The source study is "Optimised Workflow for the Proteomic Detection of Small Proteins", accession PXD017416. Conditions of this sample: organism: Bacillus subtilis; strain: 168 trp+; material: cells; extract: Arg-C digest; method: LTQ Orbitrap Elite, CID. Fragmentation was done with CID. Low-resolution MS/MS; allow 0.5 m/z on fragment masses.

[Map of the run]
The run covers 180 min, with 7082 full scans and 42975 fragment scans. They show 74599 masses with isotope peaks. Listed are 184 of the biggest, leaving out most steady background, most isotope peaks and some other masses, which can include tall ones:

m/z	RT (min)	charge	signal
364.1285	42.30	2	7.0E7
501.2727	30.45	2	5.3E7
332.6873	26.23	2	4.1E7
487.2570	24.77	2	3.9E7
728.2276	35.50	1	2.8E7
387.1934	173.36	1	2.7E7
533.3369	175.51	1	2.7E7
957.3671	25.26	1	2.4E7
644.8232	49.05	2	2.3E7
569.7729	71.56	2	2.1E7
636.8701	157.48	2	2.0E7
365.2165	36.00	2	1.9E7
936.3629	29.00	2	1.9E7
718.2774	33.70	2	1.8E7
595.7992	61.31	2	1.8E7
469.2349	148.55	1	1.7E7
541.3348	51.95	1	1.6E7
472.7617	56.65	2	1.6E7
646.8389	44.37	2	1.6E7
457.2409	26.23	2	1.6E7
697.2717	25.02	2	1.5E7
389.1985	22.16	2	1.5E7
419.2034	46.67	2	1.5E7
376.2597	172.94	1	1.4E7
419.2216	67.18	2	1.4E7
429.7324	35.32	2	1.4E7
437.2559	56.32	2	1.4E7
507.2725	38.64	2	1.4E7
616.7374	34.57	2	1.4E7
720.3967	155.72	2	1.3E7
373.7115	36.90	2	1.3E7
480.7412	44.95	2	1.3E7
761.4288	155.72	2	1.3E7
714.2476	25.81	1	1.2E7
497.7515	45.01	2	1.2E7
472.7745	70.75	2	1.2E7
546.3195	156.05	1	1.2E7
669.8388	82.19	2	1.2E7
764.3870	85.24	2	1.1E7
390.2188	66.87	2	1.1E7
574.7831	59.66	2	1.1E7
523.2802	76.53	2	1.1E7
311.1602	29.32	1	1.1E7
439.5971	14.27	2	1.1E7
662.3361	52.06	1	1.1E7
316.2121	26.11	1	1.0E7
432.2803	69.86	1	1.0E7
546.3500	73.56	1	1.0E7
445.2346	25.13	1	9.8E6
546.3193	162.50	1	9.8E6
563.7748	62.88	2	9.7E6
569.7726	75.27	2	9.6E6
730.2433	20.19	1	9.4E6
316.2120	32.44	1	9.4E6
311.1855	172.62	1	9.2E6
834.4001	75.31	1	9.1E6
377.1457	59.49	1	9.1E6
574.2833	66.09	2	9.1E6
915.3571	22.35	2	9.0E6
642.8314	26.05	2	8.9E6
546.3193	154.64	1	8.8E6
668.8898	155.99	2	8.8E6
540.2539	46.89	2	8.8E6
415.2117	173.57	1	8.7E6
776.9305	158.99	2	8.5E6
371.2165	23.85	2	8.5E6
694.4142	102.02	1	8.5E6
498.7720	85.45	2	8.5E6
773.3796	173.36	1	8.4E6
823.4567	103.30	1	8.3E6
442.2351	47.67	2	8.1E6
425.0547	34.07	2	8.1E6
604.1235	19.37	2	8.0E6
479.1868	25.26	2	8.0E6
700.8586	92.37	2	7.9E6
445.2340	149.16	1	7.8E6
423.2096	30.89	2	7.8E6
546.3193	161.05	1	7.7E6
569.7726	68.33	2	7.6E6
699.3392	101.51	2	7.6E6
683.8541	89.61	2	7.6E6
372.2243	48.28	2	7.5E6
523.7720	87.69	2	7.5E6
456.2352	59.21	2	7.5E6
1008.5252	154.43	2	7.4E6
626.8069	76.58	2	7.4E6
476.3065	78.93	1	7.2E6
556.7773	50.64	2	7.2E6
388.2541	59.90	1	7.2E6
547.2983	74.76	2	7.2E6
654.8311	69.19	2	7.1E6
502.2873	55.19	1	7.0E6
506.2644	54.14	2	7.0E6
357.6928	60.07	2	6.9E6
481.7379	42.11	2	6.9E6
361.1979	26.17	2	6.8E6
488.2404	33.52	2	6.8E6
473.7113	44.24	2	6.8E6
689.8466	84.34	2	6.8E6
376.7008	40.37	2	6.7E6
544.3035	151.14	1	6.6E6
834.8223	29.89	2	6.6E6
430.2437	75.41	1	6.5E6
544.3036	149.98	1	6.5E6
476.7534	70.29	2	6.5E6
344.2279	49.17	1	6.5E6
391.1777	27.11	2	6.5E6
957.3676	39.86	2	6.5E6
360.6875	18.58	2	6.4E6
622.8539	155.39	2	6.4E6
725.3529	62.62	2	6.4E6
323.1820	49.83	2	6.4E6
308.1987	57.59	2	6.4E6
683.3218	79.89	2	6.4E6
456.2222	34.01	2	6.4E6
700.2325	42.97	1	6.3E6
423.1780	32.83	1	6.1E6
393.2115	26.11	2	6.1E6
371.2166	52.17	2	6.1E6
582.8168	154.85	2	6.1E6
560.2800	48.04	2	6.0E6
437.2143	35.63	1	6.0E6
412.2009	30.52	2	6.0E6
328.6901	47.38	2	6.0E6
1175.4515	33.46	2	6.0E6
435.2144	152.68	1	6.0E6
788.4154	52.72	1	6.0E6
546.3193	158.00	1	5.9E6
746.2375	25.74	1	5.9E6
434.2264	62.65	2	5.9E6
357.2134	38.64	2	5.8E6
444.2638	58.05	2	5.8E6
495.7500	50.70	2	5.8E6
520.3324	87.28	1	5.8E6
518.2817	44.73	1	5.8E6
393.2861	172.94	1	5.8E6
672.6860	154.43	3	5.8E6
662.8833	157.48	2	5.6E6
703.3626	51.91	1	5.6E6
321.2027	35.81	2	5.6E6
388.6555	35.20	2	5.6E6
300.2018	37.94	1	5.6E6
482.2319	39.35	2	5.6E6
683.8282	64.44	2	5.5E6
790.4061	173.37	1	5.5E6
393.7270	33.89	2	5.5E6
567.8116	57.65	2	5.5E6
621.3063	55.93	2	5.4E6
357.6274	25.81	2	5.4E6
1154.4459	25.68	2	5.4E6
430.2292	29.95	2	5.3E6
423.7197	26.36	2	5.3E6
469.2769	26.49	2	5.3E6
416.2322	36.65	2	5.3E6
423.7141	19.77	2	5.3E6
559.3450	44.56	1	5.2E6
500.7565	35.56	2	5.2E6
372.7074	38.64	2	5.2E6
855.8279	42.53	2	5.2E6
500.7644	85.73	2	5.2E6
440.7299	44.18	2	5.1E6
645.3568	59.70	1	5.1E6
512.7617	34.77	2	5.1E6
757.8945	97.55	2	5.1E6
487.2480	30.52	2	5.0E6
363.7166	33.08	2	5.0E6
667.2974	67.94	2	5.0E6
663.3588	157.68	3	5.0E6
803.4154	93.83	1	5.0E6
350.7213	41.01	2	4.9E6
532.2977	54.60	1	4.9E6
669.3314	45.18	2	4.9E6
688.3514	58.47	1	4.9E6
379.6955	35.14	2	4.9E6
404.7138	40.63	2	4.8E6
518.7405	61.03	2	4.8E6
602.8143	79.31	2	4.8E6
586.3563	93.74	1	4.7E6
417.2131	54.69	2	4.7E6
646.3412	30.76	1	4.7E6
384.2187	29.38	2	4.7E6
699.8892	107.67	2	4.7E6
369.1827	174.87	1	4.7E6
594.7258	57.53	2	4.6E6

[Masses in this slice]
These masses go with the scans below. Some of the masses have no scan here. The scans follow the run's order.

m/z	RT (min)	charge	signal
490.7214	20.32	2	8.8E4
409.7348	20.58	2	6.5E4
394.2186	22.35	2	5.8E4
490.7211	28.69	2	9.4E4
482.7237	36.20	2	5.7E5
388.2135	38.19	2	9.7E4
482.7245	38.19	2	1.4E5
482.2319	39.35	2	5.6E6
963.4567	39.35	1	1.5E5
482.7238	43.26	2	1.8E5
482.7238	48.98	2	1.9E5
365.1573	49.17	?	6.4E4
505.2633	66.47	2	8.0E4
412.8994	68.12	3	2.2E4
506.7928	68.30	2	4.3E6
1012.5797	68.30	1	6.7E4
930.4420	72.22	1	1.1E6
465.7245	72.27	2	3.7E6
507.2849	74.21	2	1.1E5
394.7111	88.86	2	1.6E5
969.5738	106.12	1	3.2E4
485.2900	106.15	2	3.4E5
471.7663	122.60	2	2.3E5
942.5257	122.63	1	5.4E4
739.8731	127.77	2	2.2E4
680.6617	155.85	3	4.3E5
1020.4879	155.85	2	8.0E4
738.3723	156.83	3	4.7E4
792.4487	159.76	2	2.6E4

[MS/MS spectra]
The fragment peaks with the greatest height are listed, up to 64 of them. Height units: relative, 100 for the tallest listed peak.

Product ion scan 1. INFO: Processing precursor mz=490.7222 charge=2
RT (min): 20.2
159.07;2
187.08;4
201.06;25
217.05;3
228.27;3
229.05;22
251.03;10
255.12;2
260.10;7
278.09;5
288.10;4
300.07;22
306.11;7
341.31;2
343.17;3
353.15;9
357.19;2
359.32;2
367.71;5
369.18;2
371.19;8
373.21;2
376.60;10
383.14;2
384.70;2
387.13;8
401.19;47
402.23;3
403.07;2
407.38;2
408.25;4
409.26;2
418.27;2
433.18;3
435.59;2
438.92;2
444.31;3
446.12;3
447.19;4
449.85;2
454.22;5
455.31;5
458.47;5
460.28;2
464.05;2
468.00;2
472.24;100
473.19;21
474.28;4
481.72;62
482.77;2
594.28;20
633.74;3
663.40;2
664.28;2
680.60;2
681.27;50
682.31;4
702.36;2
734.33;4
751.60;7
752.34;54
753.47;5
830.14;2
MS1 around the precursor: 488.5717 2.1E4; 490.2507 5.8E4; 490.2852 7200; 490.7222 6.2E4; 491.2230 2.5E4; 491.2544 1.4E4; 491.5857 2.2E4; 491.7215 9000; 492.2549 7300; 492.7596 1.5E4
Top candidate: DLASNAM[+15.9949]N[+0.9840]K (confidence 0.70); else DLASN[+0.9840]AM[+15.9949]NK (confidence 0.30)
Localization is not certain.
Interpreted peaks (top candidate):
201.06  a(2)
229.05  b(2)
300.07  b(3)
369.18  b(4)-H2O
376.60  y(7)++
387.13  b(4)
433.18  y(8)++
481.72  prec-H2O++
594.28  y(5)
681.27  y(6)
682.31  y(6) isotope
734.33  y(7)-H2O
752.34  y(7)
753.47  y(7) isotope

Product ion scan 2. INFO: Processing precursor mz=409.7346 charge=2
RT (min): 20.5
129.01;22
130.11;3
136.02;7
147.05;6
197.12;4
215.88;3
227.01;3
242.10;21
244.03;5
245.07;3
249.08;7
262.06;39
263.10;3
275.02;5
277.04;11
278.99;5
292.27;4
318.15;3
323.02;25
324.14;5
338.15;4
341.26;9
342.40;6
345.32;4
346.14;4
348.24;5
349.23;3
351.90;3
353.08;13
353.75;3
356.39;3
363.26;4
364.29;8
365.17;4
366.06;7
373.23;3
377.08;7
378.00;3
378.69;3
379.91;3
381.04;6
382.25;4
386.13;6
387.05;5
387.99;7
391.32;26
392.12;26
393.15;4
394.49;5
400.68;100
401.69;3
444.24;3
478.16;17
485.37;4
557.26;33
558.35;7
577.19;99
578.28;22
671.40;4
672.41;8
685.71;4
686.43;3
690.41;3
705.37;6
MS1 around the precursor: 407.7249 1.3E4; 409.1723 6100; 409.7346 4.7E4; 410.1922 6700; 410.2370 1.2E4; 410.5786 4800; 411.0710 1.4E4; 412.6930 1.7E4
Top candidate: LKVTDDK (confidence 0.99)
Interpreted peaks:
129.01  y(1)-H2O
147.05  y(1)
242.10  b(2)
244.03  y(2)-H2O
262.06  y(2)
341.26  b(3)
353.08  y(6)++
377.08  y(3)
400.68  prec-H2O++
478.16  y(4)
557.26  b(5)
558.35  b(5) isotope
577.19  y(5)
578.28  y(5) isotope
705.37  y(6)

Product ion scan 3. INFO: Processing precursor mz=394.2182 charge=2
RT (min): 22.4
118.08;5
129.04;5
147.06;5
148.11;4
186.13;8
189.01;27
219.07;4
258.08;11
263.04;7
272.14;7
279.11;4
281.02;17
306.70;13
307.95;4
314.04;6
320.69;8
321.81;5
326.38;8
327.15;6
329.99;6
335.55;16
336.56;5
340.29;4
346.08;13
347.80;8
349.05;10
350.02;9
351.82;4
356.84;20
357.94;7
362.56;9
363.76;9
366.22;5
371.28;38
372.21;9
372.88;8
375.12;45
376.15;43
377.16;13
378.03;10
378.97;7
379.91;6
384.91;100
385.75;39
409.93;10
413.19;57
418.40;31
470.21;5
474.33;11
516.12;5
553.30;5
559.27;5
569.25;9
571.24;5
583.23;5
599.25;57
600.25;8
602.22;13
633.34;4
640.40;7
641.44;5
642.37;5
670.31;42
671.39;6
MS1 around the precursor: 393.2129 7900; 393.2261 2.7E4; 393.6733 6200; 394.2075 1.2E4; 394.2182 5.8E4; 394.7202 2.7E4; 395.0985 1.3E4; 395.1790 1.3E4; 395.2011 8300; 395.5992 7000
Top candidate: GKQVGEAV (confidence 0.98)
Interpreted peaks:
118.08  y(1)
186.13  b(2)
189.01  y(2)
314.04  b(3)
356.84  y(7)-H2O++
375.12  y(4)
384.91  prec-H2O++
413.19  b(4)
470.21  b(5)
474.33  y(5)
571.24  a(6)
599.25  b(6)
600.25  b(6) isotope
602.22  y(6)
670.31  b(7)
671.39  b(7) isotope

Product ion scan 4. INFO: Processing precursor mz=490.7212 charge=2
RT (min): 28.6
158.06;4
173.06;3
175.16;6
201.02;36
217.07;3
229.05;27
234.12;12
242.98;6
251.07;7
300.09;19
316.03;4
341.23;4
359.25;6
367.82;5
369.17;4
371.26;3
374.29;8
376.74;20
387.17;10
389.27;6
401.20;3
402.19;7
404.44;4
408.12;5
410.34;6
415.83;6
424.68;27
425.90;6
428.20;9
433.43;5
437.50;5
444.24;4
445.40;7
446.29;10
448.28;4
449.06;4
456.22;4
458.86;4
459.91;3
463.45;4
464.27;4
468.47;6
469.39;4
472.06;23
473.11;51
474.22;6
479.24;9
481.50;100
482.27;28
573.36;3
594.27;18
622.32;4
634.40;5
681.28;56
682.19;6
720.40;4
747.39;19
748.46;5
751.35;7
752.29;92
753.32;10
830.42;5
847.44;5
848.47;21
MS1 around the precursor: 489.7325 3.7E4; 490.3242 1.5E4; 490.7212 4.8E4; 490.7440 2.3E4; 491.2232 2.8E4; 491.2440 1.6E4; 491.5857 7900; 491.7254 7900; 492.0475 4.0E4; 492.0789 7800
Top candidate: DLASN[+0.9840]AM[+15.9949]NK (confidence 0.99)
Interpreted peaks:
201.02  a(2)
229.05  b(2)
300.09  b(3)
369.17  b(4)-H2O
376.74  y(7)++
387.17  b(4)
408.12  y(3)
479.24  y(4)
481.50  prec-H2O++
573.36  b(6)
594.27  y(5)
681.28  y(6)
682.19  y(6) isotope
720.40  b(7)
752.29  y(7)
753.32  y(7) isotope
847.44  y(8)-H2O

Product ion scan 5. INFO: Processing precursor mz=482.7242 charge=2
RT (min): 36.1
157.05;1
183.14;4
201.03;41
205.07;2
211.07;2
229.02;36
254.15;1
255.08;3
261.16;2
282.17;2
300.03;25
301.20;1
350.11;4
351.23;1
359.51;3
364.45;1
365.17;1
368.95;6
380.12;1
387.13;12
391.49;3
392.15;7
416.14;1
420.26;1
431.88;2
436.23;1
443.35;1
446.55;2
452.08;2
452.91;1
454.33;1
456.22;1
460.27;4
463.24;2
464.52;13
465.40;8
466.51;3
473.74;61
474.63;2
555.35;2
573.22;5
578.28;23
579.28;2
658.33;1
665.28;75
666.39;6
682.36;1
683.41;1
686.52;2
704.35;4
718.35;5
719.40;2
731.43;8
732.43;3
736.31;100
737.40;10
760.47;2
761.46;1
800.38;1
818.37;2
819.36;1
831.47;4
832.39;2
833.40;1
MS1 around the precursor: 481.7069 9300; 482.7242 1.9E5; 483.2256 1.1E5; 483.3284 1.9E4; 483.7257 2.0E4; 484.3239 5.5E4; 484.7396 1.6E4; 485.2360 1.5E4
Against scan 4, the neutral mass is about 15.99 Da lighter. Recurring here: scan 4's b(2), b(3), b(4) and b(6). Moved by the same mass: that scan's b(7) to 704.35, y(3) to 392.15, y(5) to 578.28, y(6) to 665.28, y(7) to 736.31.
Top candidate: DLASN[+0.9840]AMNK (confidence 0.95)
Interpreted peaks:
201.03  a(2)
229.02  b(2)
261.16  y(2)
300.03  b(3)
387.13  b(4)
392.15  y(3)
473.74  prec-H2O++
573.22  b(6)
578.28  y(5)
579.28  y(5) isotope
665.28  y(6)
666.39  y(6) isotope
704.35  b(7)
718.35  y(7)-H2O
719.40  y(7)-H2O isotope
736.31  y(7)
737.40  y(7) isotope
818.37  b(8)
819.36  b(8) isotope
831.47  y(8)-H2O

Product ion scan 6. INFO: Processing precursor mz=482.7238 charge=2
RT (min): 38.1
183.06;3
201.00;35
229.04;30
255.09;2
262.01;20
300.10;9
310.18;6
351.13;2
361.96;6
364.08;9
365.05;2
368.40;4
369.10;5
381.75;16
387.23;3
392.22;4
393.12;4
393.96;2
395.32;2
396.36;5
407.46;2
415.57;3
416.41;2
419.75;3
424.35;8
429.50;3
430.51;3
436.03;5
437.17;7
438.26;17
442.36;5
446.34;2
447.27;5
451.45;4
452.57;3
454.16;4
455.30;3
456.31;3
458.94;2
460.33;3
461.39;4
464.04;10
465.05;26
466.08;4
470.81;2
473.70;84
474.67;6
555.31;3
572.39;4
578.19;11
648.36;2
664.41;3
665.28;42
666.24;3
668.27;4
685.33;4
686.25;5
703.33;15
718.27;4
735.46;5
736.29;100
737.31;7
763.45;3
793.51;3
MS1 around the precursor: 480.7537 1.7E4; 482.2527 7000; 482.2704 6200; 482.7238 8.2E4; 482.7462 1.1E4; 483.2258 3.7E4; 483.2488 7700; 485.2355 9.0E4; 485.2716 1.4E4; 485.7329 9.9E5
The same precursor as scan 5, but 2 min later. A modification may sit on another residue here, which would move the fragments between the two sites. Recurring here: that scan's b(2), b(3), b(4), y(5), y(6) and y(7).
Top candidate: DLASNAMN[+0.9840]K (confidence 0.99)
Interpreted peaks:
201.00  a(2)
229.04  b(2)
262.01  y(2)
300.10  b(3)
369.10  b(4)-H2O
387.23  b(4)
393.12  y(3)
464.04  y(4)
473.70  prec-H2O++
578.19  y(5)
665.28  y(6)
666.24  y(6) isotope
685.33  b(7)-H2O
686.25  b(7)-NH3
703.33  b(7)
718.27  y(7)-H2O
736.29  y(7)
737.31  y(7) isotope

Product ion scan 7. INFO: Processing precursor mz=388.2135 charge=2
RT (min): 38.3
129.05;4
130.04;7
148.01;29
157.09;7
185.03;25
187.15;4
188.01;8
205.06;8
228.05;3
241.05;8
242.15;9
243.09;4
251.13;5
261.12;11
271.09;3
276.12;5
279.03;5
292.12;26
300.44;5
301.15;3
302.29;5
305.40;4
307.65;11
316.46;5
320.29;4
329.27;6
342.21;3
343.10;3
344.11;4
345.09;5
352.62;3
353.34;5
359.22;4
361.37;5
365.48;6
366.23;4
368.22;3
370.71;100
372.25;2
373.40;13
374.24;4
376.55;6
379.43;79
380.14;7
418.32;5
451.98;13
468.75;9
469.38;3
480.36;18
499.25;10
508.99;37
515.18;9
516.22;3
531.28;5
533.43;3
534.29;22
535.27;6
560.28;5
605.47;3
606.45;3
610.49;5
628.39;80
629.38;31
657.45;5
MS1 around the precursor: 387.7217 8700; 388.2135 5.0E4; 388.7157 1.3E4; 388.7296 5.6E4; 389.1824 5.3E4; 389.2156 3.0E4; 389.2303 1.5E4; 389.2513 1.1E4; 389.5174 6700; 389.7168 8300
Top candidate: KLDGTLE (confidence 0.70)
Interpreted peaks:
130.04  y(1)-H2O
148.01  y(1)
242.15  b(2)
261.12  y(2)
329.27  a(3)
344.11  y(3)-H2O
379.43  prec-H2O++
515.18  b(5)
534.29  y(5)
535.27  y(5) isotope
628.39  b(6)
629.38  b(6) isotope

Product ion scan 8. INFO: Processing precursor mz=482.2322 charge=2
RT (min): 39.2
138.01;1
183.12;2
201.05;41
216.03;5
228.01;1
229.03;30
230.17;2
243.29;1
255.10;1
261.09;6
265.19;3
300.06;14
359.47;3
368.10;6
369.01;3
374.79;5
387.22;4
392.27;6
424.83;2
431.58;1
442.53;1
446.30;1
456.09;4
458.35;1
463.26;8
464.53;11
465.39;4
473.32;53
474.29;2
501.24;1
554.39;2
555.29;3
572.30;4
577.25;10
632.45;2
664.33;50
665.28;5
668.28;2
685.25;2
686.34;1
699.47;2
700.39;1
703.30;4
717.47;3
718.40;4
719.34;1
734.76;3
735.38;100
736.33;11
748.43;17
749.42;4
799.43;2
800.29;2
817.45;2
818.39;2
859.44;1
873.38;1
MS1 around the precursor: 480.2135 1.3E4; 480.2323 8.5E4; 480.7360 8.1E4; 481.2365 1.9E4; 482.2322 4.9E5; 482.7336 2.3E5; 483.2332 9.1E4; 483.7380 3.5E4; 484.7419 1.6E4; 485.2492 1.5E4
Against scan 6, this peptide measures about 0.98 Da lighter. Shared peaks include that scan's b(2), b(3), b(4) and b(7).
Top candidate: DLASNAMNK (confidence 0.99)
Interpreted peaks:
201.05  a(2)
229.03  b(2)
261.09  y(2)
300.06  b(3)
387.22  b(4)
392.27  y(3)
424.83  y(8)++
463.26  y(4)
473.32  prec-H2O++
501.24  b(5)
555.29  b(6)-NH3
572.30  b(6)
577.25  y(5)
664.33  y(6)
665.28  y(6) isotope
703.30  b(7)
717.47  y(7)-H2O
718.40  y(7)-NH3
719.34  y(7)-NH3 isotope
735.38  y(7)
736.33  y(7) isotope
800.29  b(8)-NH3
817.45  b(8)

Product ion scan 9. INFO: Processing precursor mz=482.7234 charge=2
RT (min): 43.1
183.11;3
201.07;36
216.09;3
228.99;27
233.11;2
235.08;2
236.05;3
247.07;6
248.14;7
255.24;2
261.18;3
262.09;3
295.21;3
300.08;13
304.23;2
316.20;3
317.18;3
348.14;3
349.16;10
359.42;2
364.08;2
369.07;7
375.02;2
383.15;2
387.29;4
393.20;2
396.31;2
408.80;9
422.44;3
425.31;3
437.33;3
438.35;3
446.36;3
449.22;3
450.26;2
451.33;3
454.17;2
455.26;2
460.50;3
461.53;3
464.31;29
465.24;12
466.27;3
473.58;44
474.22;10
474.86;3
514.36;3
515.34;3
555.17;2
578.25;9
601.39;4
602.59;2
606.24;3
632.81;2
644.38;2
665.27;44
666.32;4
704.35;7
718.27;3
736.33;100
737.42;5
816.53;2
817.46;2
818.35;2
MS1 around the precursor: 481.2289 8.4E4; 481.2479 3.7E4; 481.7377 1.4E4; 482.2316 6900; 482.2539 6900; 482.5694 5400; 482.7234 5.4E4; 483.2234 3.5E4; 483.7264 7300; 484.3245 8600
Same precursor as scan 6, but 5 min later. Shared peaks include that scan's b(2), b(3), b(4), y(3), y(4), y(5), y(6) and y(7).
Top candidate: DLASNAMN[+0.9840]K (confidence 0.75)
Interpreted peaks:
201.07  a(2)
228.99  b(2)
300.08  b(3)
387.29  b(4)
393.20  y(3)
464.31  y(4)
465.24  y(4) isotope
473.58  prec-H2O++
555.17  b(6)-NH3
578.25  y(5)
665.27  y(6)
666.32  y(6) isotope
718.27  y(7)-H2O
736.33  y(7)
737.42  y(7) isotope
818.35  b(8)

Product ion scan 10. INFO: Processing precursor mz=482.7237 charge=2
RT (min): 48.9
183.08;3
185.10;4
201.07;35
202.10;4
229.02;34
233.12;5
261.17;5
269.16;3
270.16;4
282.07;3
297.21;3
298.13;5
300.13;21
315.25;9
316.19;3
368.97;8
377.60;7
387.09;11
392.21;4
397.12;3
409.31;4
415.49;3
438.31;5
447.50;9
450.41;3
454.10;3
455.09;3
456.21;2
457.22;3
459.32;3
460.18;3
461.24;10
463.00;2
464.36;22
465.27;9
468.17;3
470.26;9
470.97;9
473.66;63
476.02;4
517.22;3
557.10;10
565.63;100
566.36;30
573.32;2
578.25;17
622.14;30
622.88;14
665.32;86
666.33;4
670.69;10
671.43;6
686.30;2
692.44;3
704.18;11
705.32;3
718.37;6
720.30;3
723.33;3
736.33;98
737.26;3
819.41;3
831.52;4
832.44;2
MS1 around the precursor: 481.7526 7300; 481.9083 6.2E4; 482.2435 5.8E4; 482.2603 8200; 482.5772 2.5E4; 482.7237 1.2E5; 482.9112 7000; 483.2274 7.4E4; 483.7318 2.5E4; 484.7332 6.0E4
The same precursor as scan 6, but 11 min later. A modification may sit on another residue here, which would move the fragments between the two sites. Recurring here: scan 6's b(2), b(3), b(4), y(5), y(6) and y(7).
Top candidate: DLASN[+0.9840]AMNK (confidence 0.85)
Interpreted peaks:
201.07  a(2)
229.02  b(2)
261.17  y(2)
282.07  b(3)-H2O
300.13  b(3)
387.09  b(4)
392.21  y(3)
473.66  prec-H2O++
573.32  b(6)
578.25  y(5)
665.32  y(6)
666.33  y(6) isotope
686.30  b(7)-H2O
704.18  b(7)
705.32  b(7) isotope
718.37  y(7)-H2O
736.33  y(7)
737.26  y(7) isotope

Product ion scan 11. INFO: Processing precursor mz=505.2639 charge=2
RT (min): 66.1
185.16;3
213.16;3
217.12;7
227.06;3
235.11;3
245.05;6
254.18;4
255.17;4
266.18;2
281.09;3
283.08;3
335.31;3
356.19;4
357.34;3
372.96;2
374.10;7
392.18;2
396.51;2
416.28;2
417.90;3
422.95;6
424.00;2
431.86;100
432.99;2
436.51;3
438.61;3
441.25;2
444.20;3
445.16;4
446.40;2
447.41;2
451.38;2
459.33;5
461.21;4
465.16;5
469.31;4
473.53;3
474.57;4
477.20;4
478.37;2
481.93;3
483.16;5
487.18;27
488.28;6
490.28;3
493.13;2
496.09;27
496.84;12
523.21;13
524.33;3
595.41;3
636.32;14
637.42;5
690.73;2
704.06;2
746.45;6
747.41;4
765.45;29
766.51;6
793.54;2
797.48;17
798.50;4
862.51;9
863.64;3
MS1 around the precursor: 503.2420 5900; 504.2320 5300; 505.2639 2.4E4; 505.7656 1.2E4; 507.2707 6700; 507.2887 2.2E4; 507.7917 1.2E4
Top candidate: FPEISTTSK (confidence 0.99)
Interpreted peaks:
227.06  b(2)-H2O
245.05  b(2)
356.19  b(3)-H2O
374.10  b(3)
431.86  y(8)++
487.18  b(4)
488.28  b(4) isotope
496.09  prec-H2O++
523.21  y(5)
524.33  y(5) isotope
636.32  y(6)
637.42  y(6) isotope
765.45  y(7)
766.51  y(7) isotope
862.51  y(8)
863.64  y(8) isotope

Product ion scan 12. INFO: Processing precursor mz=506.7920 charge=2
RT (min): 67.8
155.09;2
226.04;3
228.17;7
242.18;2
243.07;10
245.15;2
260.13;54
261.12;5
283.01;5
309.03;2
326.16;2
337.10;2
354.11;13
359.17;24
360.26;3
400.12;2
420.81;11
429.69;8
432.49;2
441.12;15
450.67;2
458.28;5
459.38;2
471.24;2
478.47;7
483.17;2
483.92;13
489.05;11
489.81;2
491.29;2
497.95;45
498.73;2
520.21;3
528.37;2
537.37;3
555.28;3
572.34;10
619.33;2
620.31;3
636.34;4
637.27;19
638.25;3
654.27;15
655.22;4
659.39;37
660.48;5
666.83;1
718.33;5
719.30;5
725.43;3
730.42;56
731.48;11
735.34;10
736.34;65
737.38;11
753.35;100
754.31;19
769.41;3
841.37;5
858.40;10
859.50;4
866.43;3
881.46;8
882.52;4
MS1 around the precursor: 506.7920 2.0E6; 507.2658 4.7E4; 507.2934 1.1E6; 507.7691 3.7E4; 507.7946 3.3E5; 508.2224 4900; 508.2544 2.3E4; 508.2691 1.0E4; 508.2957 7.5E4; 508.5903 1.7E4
Top candidate: GPQASNVVKL (confidence 0.99)
Interpreted peaks:
242.18  y(2)-H2O
243.07  y(2)-NH3
260.13  y(2)
283.01  b(3)
337.10  b(4)-NH3
354.11  b(4)
359.17  y(3)
360.26  y(3) isotope
420.81  y(8)-H2O++
429.69  y(8)++
441.12  b(5)
458.28  y(4)
459.38  y(4) isotope
497.95  prec-H2O++
572.34  y(5)
636.34  b(7)-H2O
637.27  b(7)-NH3
638.25  b(7)-NH3 isotope
654.27  b(7)
655.22  b(7) isotope
659.39  y(6)
660.48  y(6) isotope
725.43  a(8)
730.42  y(7)
731.48  y(7) isotope
735.34  b(8)-H2O
736.34  b(8)-NH3
737.38  b(8)-NH3 isotope
753.35  b(8)
754.31  b(8) isotope
841.37  y(8)-NH3
858.40  y(8)
859.50  y(8) isotope
881.46  b(9)
882.52  b(9) isotope

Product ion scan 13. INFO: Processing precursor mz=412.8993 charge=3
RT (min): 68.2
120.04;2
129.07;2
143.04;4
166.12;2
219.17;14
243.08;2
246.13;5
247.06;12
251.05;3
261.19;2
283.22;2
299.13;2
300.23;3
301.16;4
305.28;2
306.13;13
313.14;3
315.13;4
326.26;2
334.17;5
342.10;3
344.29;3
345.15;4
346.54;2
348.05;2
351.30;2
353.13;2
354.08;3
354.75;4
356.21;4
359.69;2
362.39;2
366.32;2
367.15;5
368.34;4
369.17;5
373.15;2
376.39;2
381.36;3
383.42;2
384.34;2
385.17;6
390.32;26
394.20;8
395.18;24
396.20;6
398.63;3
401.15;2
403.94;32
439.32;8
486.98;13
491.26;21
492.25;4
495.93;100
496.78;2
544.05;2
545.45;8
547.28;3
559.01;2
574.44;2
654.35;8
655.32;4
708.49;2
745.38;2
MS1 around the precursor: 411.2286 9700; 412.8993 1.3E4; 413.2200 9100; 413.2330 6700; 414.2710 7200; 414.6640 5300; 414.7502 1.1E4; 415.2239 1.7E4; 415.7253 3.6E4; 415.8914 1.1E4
Top candidate: FVLTTKDGEVK (confidence 0.95)
Interpreted peaks:
219.17  a(2)
246.13  y(2)
247.06  b(2)
439.32  y(8)++
486.98  y(9)-H2O++
495.93  y(9)++
547.28  y(5)

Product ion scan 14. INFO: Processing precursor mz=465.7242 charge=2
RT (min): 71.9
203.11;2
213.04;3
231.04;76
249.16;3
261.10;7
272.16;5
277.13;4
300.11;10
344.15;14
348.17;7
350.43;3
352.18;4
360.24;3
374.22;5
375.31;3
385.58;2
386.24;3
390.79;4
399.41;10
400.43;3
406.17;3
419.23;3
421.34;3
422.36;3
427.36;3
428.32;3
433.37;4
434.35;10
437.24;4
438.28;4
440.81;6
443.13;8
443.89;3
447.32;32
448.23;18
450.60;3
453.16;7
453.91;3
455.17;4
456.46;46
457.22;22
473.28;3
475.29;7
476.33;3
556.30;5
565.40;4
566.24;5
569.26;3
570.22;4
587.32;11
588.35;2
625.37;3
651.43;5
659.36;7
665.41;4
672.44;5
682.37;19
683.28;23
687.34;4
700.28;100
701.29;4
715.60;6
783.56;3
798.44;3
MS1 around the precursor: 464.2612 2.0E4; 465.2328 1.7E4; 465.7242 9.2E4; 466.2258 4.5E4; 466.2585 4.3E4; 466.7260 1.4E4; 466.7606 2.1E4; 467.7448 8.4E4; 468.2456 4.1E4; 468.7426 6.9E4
Top candidate: TEIENLPD (confidence 0.90)
Interpreted peaks:
203.11  a(2)
231.04  y(2) or b(2)
344.15  y(3) or b(3)
455.17  b(4)-H2O
456.46  prec-H2O++
473.28  b(4)
587.32  y(5) or b(5)
682.37  b(6)-H2O or y(6)-H2O
683.28  b(6)-NH3 or y(6)-NH3
700.28  y(6)
701.29  y(6) isotope

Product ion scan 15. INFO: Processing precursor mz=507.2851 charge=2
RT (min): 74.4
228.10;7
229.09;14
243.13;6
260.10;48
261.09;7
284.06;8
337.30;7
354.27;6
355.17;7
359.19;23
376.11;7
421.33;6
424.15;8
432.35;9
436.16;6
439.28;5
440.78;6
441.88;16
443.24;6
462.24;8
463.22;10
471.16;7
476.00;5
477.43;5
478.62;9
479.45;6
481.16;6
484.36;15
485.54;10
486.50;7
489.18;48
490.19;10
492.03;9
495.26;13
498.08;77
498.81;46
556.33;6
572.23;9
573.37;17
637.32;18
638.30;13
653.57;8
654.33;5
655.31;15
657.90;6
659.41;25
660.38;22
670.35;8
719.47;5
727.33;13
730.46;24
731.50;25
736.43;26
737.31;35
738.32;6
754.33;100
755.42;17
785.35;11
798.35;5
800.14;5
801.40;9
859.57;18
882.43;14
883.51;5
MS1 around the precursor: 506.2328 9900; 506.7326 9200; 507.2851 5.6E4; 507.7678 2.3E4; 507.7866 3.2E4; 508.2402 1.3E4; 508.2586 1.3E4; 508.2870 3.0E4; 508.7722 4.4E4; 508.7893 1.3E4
Against scan 12, the neutral mass is about 0.99 Da heavier. Shared peaks include that scan's b(4), y(2) and y(3).
Top candidate: GPQASN[+0.9840]VVKL (confidence 0.60); else GPQ[+0.9840]ASNVVKL (confidence 0.40)
Localization is not certain.
Interpreted peaks (top candidate):
243.13  y(2)-NH3
260.10  y(2)
354.27  b(4)
359.19  y(3)
424.15  b(5)-NH3
441.88  b(9)++
498.08  prec-H2O++
573.37  y(5)
637.32  b(7)-H2O
655.31  b(7)
660.38  y(6)
731.50  y(7)
736.43  b(8)-H2O
737.31  b(8)-NH3
738.32  b(8)-NH3 isotope
754.33  b(8)
755.42  b(8) isotope
859.57  y(8)
882.43  b(9)
883.51  b(9) isotope

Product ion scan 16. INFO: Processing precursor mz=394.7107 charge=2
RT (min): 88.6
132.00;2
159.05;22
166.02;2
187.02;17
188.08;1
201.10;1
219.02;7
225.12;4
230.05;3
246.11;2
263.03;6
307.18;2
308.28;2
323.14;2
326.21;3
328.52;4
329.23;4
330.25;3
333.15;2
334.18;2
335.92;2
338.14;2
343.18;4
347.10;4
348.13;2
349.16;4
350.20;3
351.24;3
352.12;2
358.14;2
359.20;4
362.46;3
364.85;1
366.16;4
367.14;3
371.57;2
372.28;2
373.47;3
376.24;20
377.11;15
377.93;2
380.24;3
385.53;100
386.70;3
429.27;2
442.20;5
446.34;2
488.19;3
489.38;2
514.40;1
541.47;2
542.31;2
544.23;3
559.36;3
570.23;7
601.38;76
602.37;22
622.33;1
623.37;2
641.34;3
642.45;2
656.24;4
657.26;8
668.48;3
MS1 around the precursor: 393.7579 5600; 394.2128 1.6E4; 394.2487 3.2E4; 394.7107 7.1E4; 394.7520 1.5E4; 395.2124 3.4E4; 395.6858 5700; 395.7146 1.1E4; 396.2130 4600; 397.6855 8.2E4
Top candidate: NDIVQSL (confidence 0.98)
Interpreted peaks:
132.00  y(1)
219.02  y(2)
230.05  b(2)
343.18  b(3)
347.10  y(3)
385.53  prec-H2O++
429.27  y(4)-NH3
442.20  b(4)
559.36  y(5)
570.23  b(5)
656.24  y(6)-H2O

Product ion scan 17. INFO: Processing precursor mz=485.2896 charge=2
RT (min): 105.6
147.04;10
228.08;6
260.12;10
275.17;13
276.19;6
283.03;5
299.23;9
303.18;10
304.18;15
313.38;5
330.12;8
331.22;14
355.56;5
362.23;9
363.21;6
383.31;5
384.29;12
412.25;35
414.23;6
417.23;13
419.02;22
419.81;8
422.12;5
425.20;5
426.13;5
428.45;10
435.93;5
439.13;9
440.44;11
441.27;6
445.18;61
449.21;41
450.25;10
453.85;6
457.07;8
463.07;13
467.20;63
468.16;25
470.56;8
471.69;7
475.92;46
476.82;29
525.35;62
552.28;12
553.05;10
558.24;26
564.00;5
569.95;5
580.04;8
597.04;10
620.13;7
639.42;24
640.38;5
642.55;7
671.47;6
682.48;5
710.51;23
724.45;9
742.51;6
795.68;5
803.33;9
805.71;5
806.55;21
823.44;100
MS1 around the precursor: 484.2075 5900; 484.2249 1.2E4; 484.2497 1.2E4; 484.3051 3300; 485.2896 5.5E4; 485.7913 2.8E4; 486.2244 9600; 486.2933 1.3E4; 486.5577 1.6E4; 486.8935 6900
Top candidate: VQAIINALQ (confidence 0.99)
Interpreted peaks:
147.04  y(1)
228.08  b(2)
260.12  y(2)
299.23  b(3)
331.22  y(3)
412.25  b(4)
445.18  y(4)
475.92  prec-H2O++
525.35  b(5)
558.24  y(5)
639.42  b(6)
640.38  b(6) isotope
671.47  y(6)
682.48  a(7)
710.51  b(7)
724.45  y(7)-H2O
742.51  y(7)
806.55  b(8)-NH3
823.44  b(8)

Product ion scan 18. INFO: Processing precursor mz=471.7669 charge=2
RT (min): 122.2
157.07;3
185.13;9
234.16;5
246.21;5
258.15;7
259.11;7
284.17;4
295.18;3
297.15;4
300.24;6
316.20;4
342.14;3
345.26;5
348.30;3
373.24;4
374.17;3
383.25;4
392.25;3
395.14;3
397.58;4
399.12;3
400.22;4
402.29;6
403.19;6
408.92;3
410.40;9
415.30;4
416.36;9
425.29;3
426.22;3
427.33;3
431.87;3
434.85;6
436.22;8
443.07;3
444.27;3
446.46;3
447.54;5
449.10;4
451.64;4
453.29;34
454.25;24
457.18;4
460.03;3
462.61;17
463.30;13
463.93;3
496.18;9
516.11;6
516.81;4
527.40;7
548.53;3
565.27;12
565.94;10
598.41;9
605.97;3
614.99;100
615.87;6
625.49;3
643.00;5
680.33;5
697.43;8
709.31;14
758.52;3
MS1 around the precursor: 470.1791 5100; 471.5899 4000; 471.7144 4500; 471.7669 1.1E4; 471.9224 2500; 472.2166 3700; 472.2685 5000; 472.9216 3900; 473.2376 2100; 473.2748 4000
Top candidate: AIDNLAVNL (confidence 0.98)
Interpreted peaks:
185.13  b(2)
246.21  y(2)
300.24  b(3)
345.26  y(3)
416.36  y(4)
462.61  prec-H2O++
527.40  b(5)
598.41  b(6)
697.43  b(7)
758.52  y(7)

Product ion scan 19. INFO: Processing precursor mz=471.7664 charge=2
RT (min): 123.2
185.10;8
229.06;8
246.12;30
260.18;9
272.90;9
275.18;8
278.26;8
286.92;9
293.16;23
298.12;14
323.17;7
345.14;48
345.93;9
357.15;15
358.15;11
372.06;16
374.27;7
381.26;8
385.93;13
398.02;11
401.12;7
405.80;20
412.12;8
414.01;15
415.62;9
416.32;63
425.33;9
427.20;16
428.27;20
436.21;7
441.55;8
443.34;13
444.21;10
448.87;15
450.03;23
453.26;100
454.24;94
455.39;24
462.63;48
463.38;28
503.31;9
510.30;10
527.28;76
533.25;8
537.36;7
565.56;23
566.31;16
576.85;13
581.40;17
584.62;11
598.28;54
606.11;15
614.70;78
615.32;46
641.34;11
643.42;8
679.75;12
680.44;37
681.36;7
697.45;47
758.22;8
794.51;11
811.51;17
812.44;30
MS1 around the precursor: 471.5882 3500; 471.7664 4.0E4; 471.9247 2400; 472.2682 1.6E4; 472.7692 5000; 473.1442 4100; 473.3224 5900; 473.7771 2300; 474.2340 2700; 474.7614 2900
The same precursor as scan 18. The peaks in common include that scan's b(2), b(5), b(6), b(7), y(2), y(3), y(4) and y(7).
Top candidate: AIDNLAVNL (confidence 0.99)
Interpreted peaks:
185.10  b(2)
229.06  y(2)-NH3
246.12  y(2)
345.14  y(3)
414.01  b(4)
416.32  y(4)
462.63  prec-H2O++
510.30  b(5)-NH3
527.28  b(5)
598.28  b(6)
643.42  y(6)
697.45  b(7)
758.22  y(7)
811.51  b(8)

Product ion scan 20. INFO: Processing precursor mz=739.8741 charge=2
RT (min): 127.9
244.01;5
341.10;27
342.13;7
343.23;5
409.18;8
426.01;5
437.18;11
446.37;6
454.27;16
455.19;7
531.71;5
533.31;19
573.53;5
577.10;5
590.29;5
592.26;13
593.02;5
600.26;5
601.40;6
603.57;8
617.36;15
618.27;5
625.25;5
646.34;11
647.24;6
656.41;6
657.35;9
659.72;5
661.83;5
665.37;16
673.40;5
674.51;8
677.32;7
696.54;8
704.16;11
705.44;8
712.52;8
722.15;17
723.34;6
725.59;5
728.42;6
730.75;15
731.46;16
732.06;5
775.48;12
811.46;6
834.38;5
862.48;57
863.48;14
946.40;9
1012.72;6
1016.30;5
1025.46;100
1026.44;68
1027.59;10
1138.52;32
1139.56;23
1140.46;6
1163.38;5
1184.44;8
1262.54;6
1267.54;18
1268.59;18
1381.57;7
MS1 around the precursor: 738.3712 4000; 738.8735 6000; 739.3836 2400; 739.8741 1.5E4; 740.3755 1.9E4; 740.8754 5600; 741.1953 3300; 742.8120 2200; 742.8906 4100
Top candidate: PNEIYSEISEVAK (confidence 0.99)
Interpreted peaks:
341.10  b(3)
437.18  b(4)-NH3
446.37  y(4)
454.27  b(4)
533.31  y(5)
600.26  b(5)-NH3
617.36  b(5)
618.27  b(5) isotope
646.34  y(6)
647.24  y(6) isotope
704.16  b(6)
730.75  prec-H2O++
775.48  y(7)
862.48  y(8)
863.48  y(8) isotope
946.40  b(8)
1016.30  b(9)-NH3
1025.46  y(9)
1026.44  y(9) isotope
1138.52  y(10)
1139.56  y(10) isotope
1267.54  y(11)
1381.57  y(12)

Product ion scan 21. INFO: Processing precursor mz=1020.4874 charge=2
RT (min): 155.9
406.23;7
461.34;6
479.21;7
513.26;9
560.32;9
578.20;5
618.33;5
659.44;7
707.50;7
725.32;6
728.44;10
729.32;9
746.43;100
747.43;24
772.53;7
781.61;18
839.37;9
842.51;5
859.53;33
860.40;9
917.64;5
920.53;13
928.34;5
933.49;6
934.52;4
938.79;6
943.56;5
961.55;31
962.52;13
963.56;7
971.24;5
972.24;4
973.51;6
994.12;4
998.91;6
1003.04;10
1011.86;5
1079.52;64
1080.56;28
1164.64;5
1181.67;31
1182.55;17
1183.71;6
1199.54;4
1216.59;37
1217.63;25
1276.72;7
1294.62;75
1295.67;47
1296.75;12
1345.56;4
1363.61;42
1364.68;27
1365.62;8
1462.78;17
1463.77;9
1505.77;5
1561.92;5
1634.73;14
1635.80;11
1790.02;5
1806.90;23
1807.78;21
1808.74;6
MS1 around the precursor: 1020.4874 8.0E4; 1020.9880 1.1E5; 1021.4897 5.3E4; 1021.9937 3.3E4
Top candidate: VTYDVVFHGYLPNEGDSK (confidence 0.99)
Interpreted peaks:
406.23  y(4)
461.34  b(4)-H2O
479.21  b(4)
560.32  b(5)-H2O
578.20  b(5)
659.44  b(6)-H2O
728.44  y(7)-H2O
746.43  y(7)
747.43  y(7) isotope
772.53  y(14)-H2O++
781.61  y(14)++
839.37  y(15)++
842.51  y(8)-NH3
859.53  y(8)
860.40  y(8) isotope
920.53  y(16)++
933.49  a(8)
943.56  b(8)-H2O
961.55  b(8)
962.52  b(8) isotope
971.24  y(17)++
1079.52  y(10)
1080.56  y(10) isotope
1164.64  b(10)-NH3
1181.67  b(10)
1182.55  b(10) isotope
1199.54  y(11)-NH3
1216.59  y(11)
1217.63  y(11) isotope
1276.72  b(11)-H2O
1294.62  b(11)
1295.67  b(11) isotope
1363.61  y(12)
1364.68  y(12) isotope
1462.78  y(13)
1463.77  y(13) isotope
1505.77  b(13)
1561.92  y(14)
1634.73  b(14)
1635.80  b(14) isotope
1790.02  b(16)-NH3
1806.90  b(16)
1807.78  b(16) isotope

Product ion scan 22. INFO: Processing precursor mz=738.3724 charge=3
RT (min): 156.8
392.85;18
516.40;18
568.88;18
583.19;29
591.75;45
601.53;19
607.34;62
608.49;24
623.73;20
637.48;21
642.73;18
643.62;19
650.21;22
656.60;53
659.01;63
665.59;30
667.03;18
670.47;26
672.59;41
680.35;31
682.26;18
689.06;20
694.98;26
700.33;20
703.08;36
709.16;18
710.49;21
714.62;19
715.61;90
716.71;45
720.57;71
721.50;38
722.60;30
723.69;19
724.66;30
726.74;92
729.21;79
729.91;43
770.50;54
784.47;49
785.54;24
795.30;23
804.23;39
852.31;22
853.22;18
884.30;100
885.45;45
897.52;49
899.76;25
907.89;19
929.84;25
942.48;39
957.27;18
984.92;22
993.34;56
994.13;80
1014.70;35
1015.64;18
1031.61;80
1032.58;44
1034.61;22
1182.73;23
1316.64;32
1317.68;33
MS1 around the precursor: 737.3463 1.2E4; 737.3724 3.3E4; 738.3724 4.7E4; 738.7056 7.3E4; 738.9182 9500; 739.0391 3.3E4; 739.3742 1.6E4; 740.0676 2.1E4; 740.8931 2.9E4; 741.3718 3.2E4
Top candidate: NIKWNQIN[+0.9840]GLFNYSTGSQK (confidence 0.90)
Interpreted peaks:
392.85  b(6)++
516.40  y(9)++
591.75  b(10)++
601.53  y(11)++
607.34  y(6)
608.49  y(6) isotope
656.60  b(5) or b(11)-H2O++
659.01  y(12)++
665.59  b(11)++
715.61  y(13)++
770.50  y(7)
784.47  b(6)
785.54  b(6) isotope
804.23  b(13)++
884.30  y(8)
885.45  y(8) isotope
897.52  b(7)
929.84  y(16)++
993.34  y(17)++
1031.61  y(9)
1032.58  y(9) isotope
1182.73  b(10)
1316.64  y(12)
1317.68  y(12) isotope

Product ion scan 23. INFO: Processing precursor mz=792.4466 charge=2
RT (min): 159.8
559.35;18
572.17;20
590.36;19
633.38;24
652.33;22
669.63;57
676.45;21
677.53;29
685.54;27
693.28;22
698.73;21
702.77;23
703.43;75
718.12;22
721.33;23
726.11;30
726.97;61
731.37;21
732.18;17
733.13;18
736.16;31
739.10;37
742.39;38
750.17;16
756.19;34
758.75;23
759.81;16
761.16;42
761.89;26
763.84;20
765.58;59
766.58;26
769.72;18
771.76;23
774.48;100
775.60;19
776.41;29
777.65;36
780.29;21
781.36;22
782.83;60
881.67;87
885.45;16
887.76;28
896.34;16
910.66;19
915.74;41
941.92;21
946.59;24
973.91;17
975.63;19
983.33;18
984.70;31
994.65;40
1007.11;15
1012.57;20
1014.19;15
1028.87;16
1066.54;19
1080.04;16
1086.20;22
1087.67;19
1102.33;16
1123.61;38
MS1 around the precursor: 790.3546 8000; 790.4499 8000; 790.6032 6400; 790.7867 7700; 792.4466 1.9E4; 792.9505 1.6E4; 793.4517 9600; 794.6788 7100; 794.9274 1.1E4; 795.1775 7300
Top candidate: VIDNNIIVLEDLTL (confidence 0.65)
Interpreted peaks:
590.36  y(5)
652.33  b(6)-NH3
669.63  b(6)
685.54  y(6)-H2O
703.43  y(6)
881.67  b(8)
915.74  y(8)
994.65  b(9)
1028.87  y(9)
1123.61  b(10)

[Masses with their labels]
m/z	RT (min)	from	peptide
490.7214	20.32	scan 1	DLASNAM[+15.9949]N[+0.9840]K (site uncertain)
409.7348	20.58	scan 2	LKVTDDK
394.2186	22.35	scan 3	GKQVGEAV
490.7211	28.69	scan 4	DLASN[+0.9840]AM[+15.9949]NK
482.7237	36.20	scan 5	DLASN[+0.9840]AMNK
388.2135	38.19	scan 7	KLDGTLE (uncertain)
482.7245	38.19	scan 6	DLASNAMN[+0.9840]K
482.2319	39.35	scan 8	DLASNAMNK
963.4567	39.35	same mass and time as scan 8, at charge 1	DLASNAMNK
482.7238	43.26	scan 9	DLASNAMN[+0.9840]K (uncertain)
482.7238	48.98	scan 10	DLASN[+0.9840]AMNK
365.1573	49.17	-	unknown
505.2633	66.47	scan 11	FPEISTTSK
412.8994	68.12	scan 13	FVLTTKDGEVK
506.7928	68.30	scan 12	GPQASNVVKL
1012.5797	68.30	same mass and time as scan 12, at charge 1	GPQASNVVKL
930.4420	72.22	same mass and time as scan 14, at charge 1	TEIENLPD
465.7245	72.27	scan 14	TEIENLPD
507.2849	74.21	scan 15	GPQASN[+0.9840]VVKL (site uncertain)
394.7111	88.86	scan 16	NDIVQSL
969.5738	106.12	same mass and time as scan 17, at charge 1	VQAIINALQ
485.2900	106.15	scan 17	VQAIINALQ
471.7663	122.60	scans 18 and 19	AIDNLAVNL
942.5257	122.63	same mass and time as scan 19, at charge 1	AIDNLAVNL
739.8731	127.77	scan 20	PNEIYSEISEVAK
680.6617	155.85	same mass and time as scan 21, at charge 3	VTYDVVFHGYLPNEGDSK
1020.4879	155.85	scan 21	VTYDVVFHGYLPNEGDSK
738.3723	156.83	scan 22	NIKWNQIN[+0.9840]GLFNYSTGSQK
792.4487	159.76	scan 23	VIDNNIIVLEDLTL (uncertain)